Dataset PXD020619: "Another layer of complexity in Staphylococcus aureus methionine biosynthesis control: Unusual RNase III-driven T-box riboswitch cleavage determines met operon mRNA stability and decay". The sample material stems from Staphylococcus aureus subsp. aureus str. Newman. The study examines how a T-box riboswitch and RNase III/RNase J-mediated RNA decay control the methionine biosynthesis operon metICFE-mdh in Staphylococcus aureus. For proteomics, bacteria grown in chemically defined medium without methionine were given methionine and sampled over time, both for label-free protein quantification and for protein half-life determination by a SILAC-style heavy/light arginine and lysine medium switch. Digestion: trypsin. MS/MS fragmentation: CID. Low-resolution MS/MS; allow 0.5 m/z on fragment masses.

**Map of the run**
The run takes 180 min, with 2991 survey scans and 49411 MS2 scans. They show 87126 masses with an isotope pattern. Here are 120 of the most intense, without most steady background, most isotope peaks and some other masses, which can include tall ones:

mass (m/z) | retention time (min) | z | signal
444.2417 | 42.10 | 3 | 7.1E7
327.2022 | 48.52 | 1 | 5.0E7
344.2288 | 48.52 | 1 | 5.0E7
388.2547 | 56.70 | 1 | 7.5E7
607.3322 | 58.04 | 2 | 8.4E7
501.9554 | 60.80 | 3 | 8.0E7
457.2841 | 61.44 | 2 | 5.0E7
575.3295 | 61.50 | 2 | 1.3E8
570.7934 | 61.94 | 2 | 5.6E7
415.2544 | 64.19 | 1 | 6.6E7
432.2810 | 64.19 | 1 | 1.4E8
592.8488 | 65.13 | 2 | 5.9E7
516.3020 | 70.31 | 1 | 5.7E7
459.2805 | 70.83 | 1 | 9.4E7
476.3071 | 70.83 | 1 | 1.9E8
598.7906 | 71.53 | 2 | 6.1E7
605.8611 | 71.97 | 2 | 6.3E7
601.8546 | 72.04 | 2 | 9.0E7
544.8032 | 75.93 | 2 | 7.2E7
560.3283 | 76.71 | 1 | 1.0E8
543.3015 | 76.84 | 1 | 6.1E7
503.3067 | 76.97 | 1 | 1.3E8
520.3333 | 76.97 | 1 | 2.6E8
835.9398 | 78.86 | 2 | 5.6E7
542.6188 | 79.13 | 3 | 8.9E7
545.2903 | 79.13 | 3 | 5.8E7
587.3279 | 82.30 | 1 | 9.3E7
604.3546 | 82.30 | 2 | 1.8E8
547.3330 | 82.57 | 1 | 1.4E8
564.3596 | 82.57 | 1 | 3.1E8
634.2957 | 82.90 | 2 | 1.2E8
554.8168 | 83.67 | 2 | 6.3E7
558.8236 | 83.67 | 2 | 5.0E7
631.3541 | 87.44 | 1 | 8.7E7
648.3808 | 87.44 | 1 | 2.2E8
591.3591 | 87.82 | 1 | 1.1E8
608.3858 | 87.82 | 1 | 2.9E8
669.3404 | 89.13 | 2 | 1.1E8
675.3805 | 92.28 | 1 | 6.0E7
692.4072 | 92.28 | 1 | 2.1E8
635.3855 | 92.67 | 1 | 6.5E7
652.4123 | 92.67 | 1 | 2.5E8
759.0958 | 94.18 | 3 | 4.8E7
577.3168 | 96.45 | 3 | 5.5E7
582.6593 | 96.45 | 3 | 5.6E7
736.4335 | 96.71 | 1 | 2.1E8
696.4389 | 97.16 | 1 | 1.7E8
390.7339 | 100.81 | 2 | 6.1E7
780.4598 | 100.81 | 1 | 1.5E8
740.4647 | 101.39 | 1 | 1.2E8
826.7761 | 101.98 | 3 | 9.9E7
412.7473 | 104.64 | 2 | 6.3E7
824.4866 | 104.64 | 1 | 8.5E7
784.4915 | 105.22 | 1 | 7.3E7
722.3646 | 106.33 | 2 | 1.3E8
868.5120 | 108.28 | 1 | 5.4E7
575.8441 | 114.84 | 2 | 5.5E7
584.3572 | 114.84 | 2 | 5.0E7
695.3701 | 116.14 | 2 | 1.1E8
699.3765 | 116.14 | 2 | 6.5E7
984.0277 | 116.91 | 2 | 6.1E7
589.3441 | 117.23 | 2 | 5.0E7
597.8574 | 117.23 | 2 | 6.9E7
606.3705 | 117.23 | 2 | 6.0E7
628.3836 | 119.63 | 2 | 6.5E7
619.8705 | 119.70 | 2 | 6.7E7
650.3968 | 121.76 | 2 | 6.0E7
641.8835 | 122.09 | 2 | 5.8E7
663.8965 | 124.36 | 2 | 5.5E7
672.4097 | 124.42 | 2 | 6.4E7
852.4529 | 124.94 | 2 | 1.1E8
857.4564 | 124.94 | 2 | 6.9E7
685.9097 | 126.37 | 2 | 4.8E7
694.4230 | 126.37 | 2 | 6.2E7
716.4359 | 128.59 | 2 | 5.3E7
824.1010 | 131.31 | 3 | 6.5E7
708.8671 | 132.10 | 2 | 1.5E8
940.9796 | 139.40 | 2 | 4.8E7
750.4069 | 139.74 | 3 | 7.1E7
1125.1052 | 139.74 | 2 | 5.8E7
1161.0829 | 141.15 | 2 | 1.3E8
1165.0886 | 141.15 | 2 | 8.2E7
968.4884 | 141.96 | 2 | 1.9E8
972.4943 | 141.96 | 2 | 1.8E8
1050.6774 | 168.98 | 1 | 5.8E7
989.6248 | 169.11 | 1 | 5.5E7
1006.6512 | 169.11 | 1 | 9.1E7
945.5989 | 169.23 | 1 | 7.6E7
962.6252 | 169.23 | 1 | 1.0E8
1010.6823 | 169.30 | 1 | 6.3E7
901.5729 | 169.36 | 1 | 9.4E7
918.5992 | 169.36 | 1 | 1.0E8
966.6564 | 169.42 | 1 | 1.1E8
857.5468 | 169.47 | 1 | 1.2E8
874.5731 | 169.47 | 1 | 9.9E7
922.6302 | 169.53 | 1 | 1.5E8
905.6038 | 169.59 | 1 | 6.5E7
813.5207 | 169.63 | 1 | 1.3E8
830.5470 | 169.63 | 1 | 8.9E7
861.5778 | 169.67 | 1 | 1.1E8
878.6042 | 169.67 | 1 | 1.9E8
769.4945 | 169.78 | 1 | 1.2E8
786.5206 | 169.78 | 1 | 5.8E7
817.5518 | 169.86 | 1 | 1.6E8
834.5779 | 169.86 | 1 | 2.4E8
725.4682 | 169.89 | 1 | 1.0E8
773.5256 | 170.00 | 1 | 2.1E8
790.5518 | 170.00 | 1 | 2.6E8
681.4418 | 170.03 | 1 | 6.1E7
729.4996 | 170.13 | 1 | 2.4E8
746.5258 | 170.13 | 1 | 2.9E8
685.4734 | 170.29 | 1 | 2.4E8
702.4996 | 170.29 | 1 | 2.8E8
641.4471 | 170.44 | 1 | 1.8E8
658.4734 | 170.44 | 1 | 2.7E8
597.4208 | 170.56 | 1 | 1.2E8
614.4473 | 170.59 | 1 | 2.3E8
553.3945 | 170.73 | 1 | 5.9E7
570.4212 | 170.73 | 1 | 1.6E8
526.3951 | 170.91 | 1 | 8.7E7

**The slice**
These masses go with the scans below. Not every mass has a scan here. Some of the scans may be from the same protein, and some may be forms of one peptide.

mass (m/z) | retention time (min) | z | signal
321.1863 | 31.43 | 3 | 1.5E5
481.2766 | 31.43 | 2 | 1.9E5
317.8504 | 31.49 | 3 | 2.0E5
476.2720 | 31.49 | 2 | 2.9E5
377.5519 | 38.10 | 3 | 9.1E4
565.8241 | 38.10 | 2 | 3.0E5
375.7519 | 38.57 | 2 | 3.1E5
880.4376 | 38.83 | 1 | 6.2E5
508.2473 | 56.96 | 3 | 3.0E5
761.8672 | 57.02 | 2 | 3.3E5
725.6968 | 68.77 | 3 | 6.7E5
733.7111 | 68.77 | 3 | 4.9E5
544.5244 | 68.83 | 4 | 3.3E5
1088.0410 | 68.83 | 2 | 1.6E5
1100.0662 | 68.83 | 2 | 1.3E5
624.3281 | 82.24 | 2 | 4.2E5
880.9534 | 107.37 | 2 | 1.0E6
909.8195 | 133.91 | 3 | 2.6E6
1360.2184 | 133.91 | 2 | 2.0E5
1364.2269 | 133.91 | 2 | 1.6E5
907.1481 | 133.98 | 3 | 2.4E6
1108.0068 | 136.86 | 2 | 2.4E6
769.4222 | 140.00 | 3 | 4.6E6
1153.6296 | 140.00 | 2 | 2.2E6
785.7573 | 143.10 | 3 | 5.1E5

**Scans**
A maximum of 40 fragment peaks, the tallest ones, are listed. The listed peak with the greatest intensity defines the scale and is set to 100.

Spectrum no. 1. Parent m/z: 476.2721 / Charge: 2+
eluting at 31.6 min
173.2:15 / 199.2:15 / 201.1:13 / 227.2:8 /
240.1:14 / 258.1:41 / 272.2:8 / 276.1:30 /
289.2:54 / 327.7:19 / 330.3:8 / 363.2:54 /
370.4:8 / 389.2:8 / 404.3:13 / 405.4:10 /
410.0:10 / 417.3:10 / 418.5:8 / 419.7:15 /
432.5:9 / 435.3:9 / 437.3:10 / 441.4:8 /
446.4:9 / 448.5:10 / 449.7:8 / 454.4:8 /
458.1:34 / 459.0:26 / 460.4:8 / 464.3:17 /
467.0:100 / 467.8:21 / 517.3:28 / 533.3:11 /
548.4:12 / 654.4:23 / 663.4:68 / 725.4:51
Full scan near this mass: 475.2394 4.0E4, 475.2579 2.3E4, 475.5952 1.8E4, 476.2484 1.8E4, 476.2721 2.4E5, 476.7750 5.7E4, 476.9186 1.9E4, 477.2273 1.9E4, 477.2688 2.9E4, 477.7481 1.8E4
Assigned peaks: y2 +NR (289.2), y3 +D (404.3), y4 +L (517.3), y5 +H (654.4), y5^2 (327.7), y6 +A (725.4), y6^2 (363.2), b2 +LI (227.2), b4 +AH (435.3), b5 +L (548.4), b6 +D (663.4), b7^2 +N (389.2), y2-NH3 (272.2), b4-H2O (417.3), a2 (199.2), p-H2O^2 (467.0)
Peptide call: LIAHLDNR
Estimated confidence: confident, 99%

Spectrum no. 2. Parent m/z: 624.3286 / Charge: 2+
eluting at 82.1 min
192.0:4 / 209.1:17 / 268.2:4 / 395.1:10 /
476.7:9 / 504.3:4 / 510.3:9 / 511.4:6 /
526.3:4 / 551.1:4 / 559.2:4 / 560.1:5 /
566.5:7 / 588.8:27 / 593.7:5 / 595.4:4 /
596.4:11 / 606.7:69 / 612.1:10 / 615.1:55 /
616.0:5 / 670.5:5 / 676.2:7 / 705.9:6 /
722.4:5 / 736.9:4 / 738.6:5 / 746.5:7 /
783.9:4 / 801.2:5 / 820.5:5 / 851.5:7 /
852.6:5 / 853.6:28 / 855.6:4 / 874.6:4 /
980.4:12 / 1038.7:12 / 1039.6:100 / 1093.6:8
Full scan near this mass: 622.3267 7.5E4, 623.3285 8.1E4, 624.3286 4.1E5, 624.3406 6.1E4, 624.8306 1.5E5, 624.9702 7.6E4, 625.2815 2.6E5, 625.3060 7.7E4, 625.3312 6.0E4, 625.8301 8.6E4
Assigned peaks: y2 +LK[+8.0142] (268.2), y4 +EE (526.3), y6 +IV (738.6), y7 +D (853.6), y8 +W (1039.6), y9^2 +H (588.8), b2 +AH (209.1), b3 +W (395.1), b4 +D (510.3), b6 +IV (722.4), b7 +E (851.5), b8 +E (980.4), b9 +L (1093.6), a5 (595.4), p-H2O^2 (615.1), b7 iso1 (852.6)
Peptide call: AHWDIVEELK[+8.0142]
Estimated confidence: confident, 99%

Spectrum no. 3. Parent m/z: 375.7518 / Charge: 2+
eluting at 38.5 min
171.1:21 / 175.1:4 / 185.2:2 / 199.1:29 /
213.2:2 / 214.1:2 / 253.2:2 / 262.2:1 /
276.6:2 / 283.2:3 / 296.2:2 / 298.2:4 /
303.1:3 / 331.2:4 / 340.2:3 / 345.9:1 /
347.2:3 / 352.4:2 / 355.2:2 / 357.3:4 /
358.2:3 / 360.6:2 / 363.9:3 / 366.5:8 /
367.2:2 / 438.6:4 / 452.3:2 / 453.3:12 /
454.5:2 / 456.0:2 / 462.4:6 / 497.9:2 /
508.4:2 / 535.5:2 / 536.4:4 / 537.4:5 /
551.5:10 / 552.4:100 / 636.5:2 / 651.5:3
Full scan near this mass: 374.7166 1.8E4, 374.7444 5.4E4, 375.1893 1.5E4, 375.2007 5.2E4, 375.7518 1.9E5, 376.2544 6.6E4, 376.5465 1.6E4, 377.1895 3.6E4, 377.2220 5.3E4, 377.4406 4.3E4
Assigned peaks: y3 +AGK[+8.0142] (283.2), y5 +GI (453.3), y6 +V (552.4), y7 +V (651.5), b2 +VV (199.1), b3 +V (298.2), a2 (171.1)
Peptide call: VVVGIAGK[+8.0142]
Estimated confidence: confident, 99%

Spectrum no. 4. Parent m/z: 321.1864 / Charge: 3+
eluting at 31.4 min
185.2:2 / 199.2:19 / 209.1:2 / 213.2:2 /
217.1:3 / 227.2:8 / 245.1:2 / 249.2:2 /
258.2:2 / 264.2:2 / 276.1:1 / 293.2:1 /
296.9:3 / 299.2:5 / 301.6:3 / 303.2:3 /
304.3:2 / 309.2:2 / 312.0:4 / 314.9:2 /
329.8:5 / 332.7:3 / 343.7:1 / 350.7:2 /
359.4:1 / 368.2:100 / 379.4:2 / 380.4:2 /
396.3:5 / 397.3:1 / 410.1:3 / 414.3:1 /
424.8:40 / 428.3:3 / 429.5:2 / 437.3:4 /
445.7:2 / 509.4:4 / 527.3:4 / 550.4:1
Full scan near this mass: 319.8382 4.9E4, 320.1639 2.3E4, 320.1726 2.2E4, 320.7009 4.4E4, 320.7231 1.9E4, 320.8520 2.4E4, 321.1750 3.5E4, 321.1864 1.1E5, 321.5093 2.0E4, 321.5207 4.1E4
Relative to scan 1, the neutral mass is about 10.01 Da heavier. Shared peaks include that scan's b2. Shifted by that mass, divided by the ion's charge: scan 1's y2 to 299.2, y4 to 527.3, y6^2 to 368.2.
Assigned peaks: y2 +NR[+10.0083] (299.2), y4 +LD (527.3), y6^2 +AH (368.2), y7^2 +I (424.8), b2 +LI (227.2), a2 (199.2)
Peptide call: LIAHLDNR[+10.0083]
Estimated confidence: confident, 99%

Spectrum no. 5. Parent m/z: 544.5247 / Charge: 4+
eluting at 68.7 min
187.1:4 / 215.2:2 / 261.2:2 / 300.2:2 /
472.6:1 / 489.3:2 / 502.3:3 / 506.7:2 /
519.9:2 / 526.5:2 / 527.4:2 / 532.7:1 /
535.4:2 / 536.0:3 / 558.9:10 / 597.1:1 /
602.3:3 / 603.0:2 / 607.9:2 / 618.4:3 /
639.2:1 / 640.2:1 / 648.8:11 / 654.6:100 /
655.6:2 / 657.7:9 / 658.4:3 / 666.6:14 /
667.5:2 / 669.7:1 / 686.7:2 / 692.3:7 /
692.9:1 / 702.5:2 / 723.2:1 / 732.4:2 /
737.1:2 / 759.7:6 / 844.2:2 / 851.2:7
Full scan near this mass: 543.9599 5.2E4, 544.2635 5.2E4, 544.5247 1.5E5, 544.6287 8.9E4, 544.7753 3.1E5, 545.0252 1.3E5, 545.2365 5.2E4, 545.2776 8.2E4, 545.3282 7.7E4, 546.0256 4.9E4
Assigned peaks: y2 +NK (261.2), y4 +ID (489.3), y5 +E (618.4), y6 +N (732.4), y17^3 (654.6), b2 +TL (215.2), b5 +GDD (502.3), b15^2 (844.2), b12-NH3^2 (657.7), y17-NH3^3 or y17-H2O^3 (648.8)
Peptide call: TLGDDIKEKDSQLNEIDNK
Estimated confidence: confident, 99%

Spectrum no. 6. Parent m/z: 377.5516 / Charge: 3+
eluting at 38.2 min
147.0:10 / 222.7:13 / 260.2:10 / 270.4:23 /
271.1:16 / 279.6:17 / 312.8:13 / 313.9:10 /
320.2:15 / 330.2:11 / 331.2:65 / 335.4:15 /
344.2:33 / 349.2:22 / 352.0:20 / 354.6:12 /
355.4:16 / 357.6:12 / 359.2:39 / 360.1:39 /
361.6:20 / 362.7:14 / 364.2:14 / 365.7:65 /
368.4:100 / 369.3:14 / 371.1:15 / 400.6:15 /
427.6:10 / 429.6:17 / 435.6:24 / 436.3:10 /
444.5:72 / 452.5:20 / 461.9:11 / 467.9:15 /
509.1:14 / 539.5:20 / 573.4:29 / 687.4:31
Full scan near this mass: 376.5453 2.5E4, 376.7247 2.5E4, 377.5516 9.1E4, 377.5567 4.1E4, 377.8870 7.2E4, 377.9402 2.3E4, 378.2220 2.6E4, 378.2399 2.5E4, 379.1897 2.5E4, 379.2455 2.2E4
Assigned peaks: y1 +K (147.0), y2 +L (260.2), y3 +A (331.2), y4 +I (444.5), y5 +E (573.4), y6^2 +E (352.0), y9^2 +KVS (509.1), b5^2 (279.6), b6 +E (687.4), b6^2 (344.2), b7^2 +I (400.6), b6-H2O^2 (335.4)
Peptide call: NKVSEEIALK
Estimated confidence: confident, 99%

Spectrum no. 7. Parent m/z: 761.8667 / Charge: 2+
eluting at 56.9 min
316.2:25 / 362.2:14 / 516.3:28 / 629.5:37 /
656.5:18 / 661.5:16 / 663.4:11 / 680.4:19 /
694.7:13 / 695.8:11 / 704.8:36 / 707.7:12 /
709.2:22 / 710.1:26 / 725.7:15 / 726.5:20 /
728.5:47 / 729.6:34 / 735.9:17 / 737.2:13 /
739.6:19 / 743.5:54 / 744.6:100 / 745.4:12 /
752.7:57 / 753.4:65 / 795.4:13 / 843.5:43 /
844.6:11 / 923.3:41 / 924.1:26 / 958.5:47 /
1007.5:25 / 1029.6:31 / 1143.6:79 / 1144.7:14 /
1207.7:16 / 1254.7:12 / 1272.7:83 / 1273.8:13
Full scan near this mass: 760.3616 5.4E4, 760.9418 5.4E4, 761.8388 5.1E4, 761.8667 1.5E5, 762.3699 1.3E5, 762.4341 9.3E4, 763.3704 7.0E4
Assigned peaks: y2 +MR[+10.0083] (316.2), y4 +AE (516.3), y5 +I (629.5), y6 +V (728.5), y7 +D (843.5), y8 +D (958.5), y9 +A (1029.6), y10 +N (1143.6), y11 +E (1272.7), y12^2 +K[+8.0142] (704.8), b6 (680.4), b7 +D (795.4), b9 +VI (1007.5), b11 +AE (1207.7), y11-H2O (1254.7), b3-H2O (362.2), b6-NH3 (663.4), p-H2O^2 (752.7), y7 iso1 (844.6), y10 iso1 (1144.7), y11 iso1 (1273.8)
Peptide call: NK[+8.0142]ENADDVIAEMR[+10.0083]
Estimated confidence: confident, 99%

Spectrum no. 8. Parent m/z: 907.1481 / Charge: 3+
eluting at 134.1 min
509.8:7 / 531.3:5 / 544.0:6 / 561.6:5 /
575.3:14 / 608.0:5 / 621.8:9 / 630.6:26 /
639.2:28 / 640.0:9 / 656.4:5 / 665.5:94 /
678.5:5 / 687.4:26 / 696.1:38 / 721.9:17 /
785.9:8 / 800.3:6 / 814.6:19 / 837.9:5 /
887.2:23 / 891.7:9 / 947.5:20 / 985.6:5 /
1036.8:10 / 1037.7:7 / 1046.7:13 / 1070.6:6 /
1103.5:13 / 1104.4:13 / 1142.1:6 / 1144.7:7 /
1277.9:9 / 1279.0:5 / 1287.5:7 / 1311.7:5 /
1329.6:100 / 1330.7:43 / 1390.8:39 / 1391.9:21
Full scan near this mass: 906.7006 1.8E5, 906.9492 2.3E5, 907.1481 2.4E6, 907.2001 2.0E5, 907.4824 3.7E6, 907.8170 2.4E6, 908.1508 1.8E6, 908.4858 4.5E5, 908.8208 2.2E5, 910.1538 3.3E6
Assigned peaks: y5 (531.3), y8 +DWD (947.5), y9 +V (1046.7), y10 +G (1103.5), y12 +PE (1329.6), y12^2 (665.5), y13^2 +I (721.9), y14^2 +Q (785.9), b10 (1036.8), b11^2 +L (575.3), b12 +Q (1277.9), b12^2 (639.2), b13 +I (1390.8), b13^2 (696.1), b16^2 +PEG (837.9), b17^2 +V (887.2), b24^2 (1287.5), y12-H2O (1311.7), y12-H2O^2 (656.4), b12-H2O^2 (630.6), b13-H2O^2 or b13-NH3^2 (687.4), b12 iso1 (1279.0), y12 iso1 (1330.7), b13 iso1 (1391.9)
Peptide call: TNVIHSGLTLLQIPEGVDWDGEVVK
Estimated confidence: fairly confident, 90%

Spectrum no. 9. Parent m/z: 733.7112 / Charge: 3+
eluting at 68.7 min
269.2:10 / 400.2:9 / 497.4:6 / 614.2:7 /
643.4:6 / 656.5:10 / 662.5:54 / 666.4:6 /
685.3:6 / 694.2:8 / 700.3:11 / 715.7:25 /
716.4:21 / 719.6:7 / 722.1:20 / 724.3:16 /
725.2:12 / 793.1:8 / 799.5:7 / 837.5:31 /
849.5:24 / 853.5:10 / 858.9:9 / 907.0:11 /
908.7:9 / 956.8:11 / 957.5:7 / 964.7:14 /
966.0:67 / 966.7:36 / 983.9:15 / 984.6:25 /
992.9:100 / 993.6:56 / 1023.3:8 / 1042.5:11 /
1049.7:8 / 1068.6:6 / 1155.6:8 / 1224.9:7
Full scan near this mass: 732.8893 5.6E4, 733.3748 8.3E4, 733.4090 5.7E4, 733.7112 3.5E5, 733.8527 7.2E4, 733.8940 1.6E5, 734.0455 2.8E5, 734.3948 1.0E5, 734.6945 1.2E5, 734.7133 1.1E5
Assigned peaks: y2 +NK[+8.0142] (269.2), y4 +ID (497.4), y7 +LNE (853.5), y9 +SQ (1068.6), y13^2 (793.1), y14^2 +I (849.5), y15^2 +D (907.0), y16^2 +D (964.7), y16^3 (643.4), y17^2 +G (992.9), y17^3 (662.5), y18^2 +L (1049.7), y18^3 (700.3), b16^2 (908.7), b17^2 +D (966.0), b18^2 +N (1023.3)
Peptide call: TLGDDIK[+8.0142]EK[+8.0142]DSQLNEIDNK[+8.0142]
Estimated confidence: confident, 99%

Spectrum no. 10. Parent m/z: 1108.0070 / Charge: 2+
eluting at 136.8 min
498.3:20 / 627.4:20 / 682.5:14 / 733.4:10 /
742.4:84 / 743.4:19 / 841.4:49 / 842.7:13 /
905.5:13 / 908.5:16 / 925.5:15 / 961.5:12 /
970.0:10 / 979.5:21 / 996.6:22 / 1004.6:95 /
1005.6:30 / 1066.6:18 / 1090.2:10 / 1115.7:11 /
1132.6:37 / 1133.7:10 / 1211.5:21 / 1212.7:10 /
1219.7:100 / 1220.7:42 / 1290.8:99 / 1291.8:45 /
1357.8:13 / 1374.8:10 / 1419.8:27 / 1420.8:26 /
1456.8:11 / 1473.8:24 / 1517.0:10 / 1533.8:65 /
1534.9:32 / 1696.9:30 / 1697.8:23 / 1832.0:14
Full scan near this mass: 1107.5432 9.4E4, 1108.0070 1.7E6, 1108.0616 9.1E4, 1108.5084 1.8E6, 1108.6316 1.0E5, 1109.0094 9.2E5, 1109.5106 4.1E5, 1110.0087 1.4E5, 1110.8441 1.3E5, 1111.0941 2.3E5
Assigned peaks: y4 (498.3), y5 +E (627.4), y6 +D (742.4), y7 +V (841.4), y8 +Y (1004.6), y9 +Q (1132.6), y10 +S (1219.7), y11 +A (1290.8), y12 +E (1419.8), y13 +N (1533.8), y14 +Y (1696.9), y15^2 +L (905.5), y16^2 +E (970.0), b5 (682.5), b7 +NE (925.5), b8 +A (996.6), b10 +SQ (1211.5), b11 +Y (1374.8), b12 +V (1473.8), y9-NH3 (1115.7), b7-NH3 (908.5), b8-NH3 (979.5), b9-NH3 (1066.6), b12-NH3 (1456.8), y6 iso1 (743.4), y8 iso1 (1005.6), y9 iso1 (1133.7), b10 iso1 (1212.7), y10 iso1 (1220.7), y11 iso1 (1291.8), y12 iso1 (1420.8), y13 iso1 (1534.9), y14 iso1 (1697.8)
Peptide call: FEELYNEASQYVDELAER[+10.0083]
Estimated confidence: confident, 99%

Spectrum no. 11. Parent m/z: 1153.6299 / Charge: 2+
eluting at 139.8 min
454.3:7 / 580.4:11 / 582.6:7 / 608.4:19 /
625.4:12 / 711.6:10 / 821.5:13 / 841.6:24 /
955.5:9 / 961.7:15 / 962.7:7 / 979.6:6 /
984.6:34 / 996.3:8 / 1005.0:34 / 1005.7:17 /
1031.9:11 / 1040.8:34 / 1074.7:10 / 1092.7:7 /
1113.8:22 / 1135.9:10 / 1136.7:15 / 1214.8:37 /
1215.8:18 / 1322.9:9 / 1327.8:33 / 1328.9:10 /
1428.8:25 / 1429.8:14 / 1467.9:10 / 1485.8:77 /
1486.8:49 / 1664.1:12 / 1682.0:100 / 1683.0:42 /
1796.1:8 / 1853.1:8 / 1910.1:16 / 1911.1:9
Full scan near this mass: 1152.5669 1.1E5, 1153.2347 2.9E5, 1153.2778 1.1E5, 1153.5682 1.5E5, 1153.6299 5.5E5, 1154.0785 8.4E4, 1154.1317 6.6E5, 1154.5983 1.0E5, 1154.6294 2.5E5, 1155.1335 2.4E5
Assigned peaks: y5 (582.6), y6 +E (711.6), y8 +C[+57.0215]L (984.6), y9 +E (1113.8), y10 +T (1214.8), y11 +L (1327.8), y12 +T (1428.8), y13 +G (1485.8), y15 +PV (1682.0), y15^2 (841.6), y16 +N (1796.1), y18 +GG (1910.1), y18^2 (955.5), y19^2 +V (1005.0), y20^2 +A (1040.8), b7 (625.4), b9 +PV (821.5), b11 +GT (979.6), b12 +L (1092.7), b14 +TE (1322.9), y13-H2O (1467.9), y15-H2O (1664.1), y19-H2O^2 (996.3), b7-NH3 (608.4), b11-H2O (961.7), b12-H2O (1074.7), y17 or b18 (1853.1), y10 iso1 (1215.8), y11 iso1 (1328.9), y12 iso1 (1429.8), y13 iso1 (1486.8), y15 iso1 (1683.0), y18 iso1 (1911.1)
Peptide call: ILAVGGNPVGTLTEC[+57.0215]LEQSIVK[+8.0142]
Estimated confidence: confident, 99%

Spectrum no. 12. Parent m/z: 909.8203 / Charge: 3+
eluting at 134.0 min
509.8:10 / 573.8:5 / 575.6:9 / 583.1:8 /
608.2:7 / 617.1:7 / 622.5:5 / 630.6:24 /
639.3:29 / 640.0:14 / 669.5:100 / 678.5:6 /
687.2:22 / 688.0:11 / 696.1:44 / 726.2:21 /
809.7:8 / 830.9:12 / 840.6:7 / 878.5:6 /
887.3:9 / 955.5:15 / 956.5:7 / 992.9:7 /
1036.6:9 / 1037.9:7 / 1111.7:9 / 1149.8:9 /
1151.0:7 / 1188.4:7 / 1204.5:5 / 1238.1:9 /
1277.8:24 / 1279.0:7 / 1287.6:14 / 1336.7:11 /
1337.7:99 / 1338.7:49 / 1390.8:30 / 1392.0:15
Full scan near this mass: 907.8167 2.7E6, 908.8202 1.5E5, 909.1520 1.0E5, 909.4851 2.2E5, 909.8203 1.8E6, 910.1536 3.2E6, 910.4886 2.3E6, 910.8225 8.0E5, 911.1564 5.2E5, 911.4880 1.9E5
Against scan 8, this peptide measures about 8.02 Da heavier. The peaks in common include that scan's b10, b11^2, b12, b12^2, b13, b13^2, b17^2 and b24^2. Moved by the same mass, divided by the ion's charge: that scan's y8 to 955.5, y10 to 1111.7, y12 to 1337.7, y12^2 to 669.5, y13^2 to 726.2.
Assigned peaks: y7 (840.6), y8 +D (955.5), y10 +GV (1111.7), y12 +PE (1337.7), y12^2 (669.5), y13^2 +I (726.2), b10 (1036.6), b11 +L (1149.8), b11^2 (575.6), b12 +Q (1277.8), b12^2 (639.3), b13 +I (1390.8), b13^2 (696.1), b17^2 (887.3), b19^2 +DW (1037.9), b22^2 +DGE (1188.4), b23^2 +V (1238.1), b24^2 +V (1287.6), b12-H2O^2 (630.6), y8 iso1 (956.5), b11 iso1 (1151.0), b12 iso1 (1279.0), y12 iso1 (1338.7), b13 iso1 (1392.0)
Peptide call: TNVIHSGLTLLQIPEGVDWDGEVVK[+8.0142]
Estimated confidence: confident, 99%

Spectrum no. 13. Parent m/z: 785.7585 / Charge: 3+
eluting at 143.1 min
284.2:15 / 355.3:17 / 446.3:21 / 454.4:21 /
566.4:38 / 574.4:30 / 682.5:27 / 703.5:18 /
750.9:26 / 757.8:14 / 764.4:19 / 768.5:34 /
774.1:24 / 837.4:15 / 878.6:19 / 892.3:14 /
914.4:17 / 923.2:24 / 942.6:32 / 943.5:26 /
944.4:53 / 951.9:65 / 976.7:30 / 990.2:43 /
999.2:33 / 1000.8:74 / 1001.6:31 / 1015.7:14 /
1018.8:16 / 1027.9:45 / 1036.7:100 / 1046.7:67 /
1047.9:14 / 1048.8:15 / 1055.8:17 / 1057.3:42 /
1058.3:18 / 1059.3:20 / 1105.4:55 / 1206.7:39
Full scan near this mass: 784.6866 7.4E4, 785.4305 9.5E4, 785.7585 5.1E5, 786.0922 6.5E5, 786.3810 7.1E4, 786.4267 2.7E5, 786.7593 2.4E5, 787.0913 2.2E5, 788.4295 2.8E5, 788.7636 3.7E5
Assigned peaks: y4 (446.3), y5 +Q (574.4), y6 +E (703.5), y8 +C[+57.0215]L (976.7), y10 +TE (1206.7), y15^2 (837.4), y17^2 +GN (923.2), y18^2 +G (951.9), b3 +[+57.0215]-ILA (355.3), b4 +V (454.4), b7 +GGN (682.5), b9 +PV (878.6), b19^2 (999.2), b20^2 +I (1055.8), b21^2 +V (1105.4), b12-H2O^2 (566.4), b19-H2O^2 (990.2), b20-H2O^2 (1046.7), y20^2 or b11 (1036.7)
Peptide call: [+57.0215]-ILAVGGNPVGTLTEC[+57.0215]LEQSIVK
Estimated confidence: leaning, 70%

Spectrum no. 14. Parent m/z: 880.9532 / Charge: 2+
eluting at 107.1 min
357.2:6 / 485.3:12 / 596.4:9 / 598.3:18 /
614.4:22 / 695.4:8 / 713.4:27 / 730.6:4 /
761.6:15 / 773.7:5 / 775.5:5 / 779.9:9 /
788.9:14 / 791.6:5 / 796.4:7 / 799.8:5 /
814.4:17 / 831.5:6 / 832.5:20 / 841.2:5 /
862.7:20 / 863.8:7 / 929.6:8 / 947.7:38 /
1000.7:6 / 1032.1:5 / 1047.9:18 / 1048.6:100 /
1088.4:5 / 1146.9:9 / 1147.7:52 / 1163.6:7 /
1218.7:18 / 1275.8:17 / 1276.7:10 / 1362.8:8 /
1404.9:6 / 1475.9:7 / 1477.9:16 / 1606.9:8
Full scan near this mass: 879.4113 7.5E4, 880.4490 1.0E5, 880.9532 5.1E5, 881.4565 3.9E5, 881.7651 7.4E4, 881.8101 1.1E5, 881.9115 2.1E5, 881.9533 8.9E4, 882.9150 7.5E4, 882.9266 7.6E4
Assigned peaks: y3 +AMK[+8.0142] (357.2), y4 +Q (485.3), y5 +I (598.3), y6 +Y (761.6), y7 +A (832.5), y8 +D (947.7), y9 +T (1048.6), y10 +V (1147.7), y11 +A (1218.7), y12 +G (1275.8), y13 +S (1362.8), y14 +D (1477.9), y15^2 +V (788.9), b7 (614.4), b8 +V (713.4), b10 +TD (929.6), b11 +A (1000.7), b12 +Y (1163.6), b14 +IQ (1404.9), b15 +A (1475.9), b16 +M (1606.9), y14-H2O^2 (730.6), y15-H2O^2 (779.9), b7-H2O (596.4), b8-H2O (695.4), b9-H2O (796.4), b9 or y7-H2O (814.4)
Peptide call: ALVDSGAVTDAYIQAMK[+8.0142]
Estimated confidence: confident, 99%

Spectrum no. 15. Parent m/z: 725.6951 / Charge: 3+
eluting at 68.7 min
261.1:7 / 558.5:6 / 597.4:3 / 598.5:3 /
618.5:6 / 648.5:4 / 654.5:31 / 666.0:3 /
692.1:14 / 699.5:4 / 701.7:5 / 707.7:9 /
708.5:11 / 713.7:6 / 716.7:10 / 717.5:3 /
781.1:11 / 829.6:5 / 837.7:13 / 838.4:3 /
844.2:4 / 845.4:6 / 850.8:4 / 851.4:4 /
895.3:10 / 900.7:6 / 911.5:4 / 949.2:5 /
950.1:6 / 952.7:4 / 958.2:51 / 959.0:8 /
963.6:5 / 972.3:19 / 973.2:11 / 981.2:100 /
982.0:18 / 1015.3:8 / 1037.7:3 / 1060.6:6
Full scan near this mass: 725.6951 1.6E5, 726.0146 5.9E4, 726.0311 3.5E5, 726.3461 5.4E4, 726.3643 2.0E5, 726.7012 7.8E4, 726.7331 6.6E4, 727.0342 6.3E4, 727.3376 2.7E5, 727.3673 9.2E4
Same neutral mass as scan 5, in a different charge state and at about the same time. Recurring here: that scan's y2, y5 and y17^3.
Assigned peaks: y2 +NK (261.1), y5 +EID (618.5), y7 +LN (845.4), y9 +SQ (1060.6), y12^2 +EKD (716.7), y13^2 +K (781.1), y14^2 +I (837.7), y15^2 +D (895.3), y16^2 +D (952.7), y17^2 +G (981.2), y17^3 (654.5), y18^2 +L (1037.7), y18^3 (692.1), b10^2 (558.5), b12^2 +SQ (666.0), b16^2 (900.7), b17^2 +D (958.2), y12-H2O^2 (707.7), y17-H2O^2 or y17-NH3^2 (972.3)
Peptide call: TLGDDIKEKDSQLNEIDNK
Estimated confidence: confident, 99%

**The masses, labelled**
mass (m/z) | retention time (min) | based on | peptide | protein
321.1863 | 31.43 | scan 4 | LIAHLDNR[+10.0083] | agrA
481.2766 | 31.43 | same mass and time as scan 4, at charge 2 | LIAHLDNR[+10.0083] | agrA
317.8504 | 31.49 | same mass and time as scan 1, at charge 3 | LIAHLDNR | agrA
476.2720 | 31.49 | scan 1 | LIAHLDNR | agrA
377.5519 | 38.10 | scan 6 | NKVSEEIALK | serS
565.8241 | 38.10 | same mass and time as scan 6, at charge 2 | NKVSEEIALK | serS
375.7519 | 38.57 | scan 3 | VVVGIAGK[+8.0142] | mtlF
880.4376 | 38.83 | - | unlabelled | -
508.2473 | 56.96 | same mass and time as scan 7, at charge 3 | NK[+8.0142]ENADDVIAEMR[+10.0083] | serS
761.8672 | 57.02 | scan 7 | NK[+8.0142]ENADDVIAEMR[+10.0083] | serS
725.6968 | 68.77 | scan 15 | TLGDDIKEKDSQLNEIDNK | serS
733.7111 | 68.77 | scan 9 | TLGDDIK[+8.0142]EK[+8.0142]DSQLNEIDNK[+8.0142] | serS
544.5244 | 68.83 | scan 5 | TLGDDIKEKDSQLNEIDNK | serS
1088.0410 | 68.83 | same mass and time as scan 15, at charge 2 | TLGDDIKEKDSQLNEIDNK | serS
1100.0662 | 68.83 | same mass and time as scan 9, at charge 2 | TLGDDIK[+8.0142]EK[+8.0142]DSQLNEIDNK[+8.0142] | serS
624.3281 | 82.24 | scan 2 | AHWDIVEELK[+8.0142] | serS
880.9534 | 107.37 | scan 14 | ALVDSGAVTDAYIQAMK[+8.0142] | mtlF
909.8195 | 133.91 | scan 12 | TNVIHSGLTLLQIPEGVDWDGEVVK[+8.0142] | mtlF
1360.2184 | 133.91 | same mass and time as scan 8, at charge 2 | TNVIHSGLTLLQIPEGVDWDGEVVK | mtlF
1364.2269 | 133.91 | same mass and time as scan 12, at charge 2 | TNVIHSGLTLLQIPEGVDWDGEVVK[+8.0142] | mtlF
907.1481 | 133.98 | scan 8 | TNVIHSGLTLLQIPEGVDWDGEVVK | mtlF
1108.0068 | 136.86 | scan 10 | FEELYNEASQYVDELAER[+10.0083] | Ferritin/DPS domain-containing protein (A0A0H3KI14)
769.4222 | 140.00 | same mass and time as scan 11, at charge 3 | ILAVGGNPVGTLTEC[+57.0215]LEQSIVK[+8.0142] | Ferritin/DPS domain-containing protein (A0A0H3KI14)
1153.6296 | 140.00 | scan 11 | ILAVGGNPVGTLTEC[+57.0215]LEQSIVK[+8.0142] | Ferritin/DPS domain-containing protein (A0A0H3KI14)
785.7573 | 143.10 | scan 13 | [+57.0215]-ILAVGGNPVGTLTEC[+57.0215]LEQSIVK (uncertain) | Ferritin/DPS domain-containing protein (A0A0H3KI14), if the peptide is right

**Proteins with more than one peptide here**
- Scans 2, 5, 6, 7, 9 and 15: 4 peptides of Serine--tRNA ligase (serS, A6QD48). These scans cover residues 53-62, 65-96 and 139-148 of its 428 residues.
- Scans 3, 8, 12 and 14: 3 peptides of Mannitol-specific phosphotransferase enzyme IIA component (mtlF, P0A0D7). These scans cover residues 29-45 and 70-102 of its 144 residues.
- Scans 10 and 11: 2 peptides of Ferritin/DPS domain-containing protein (NWMN_2043, A0A0H3KI14). These scans cover residues 44-83 of its 147 residues. Scan 13 may belong here too.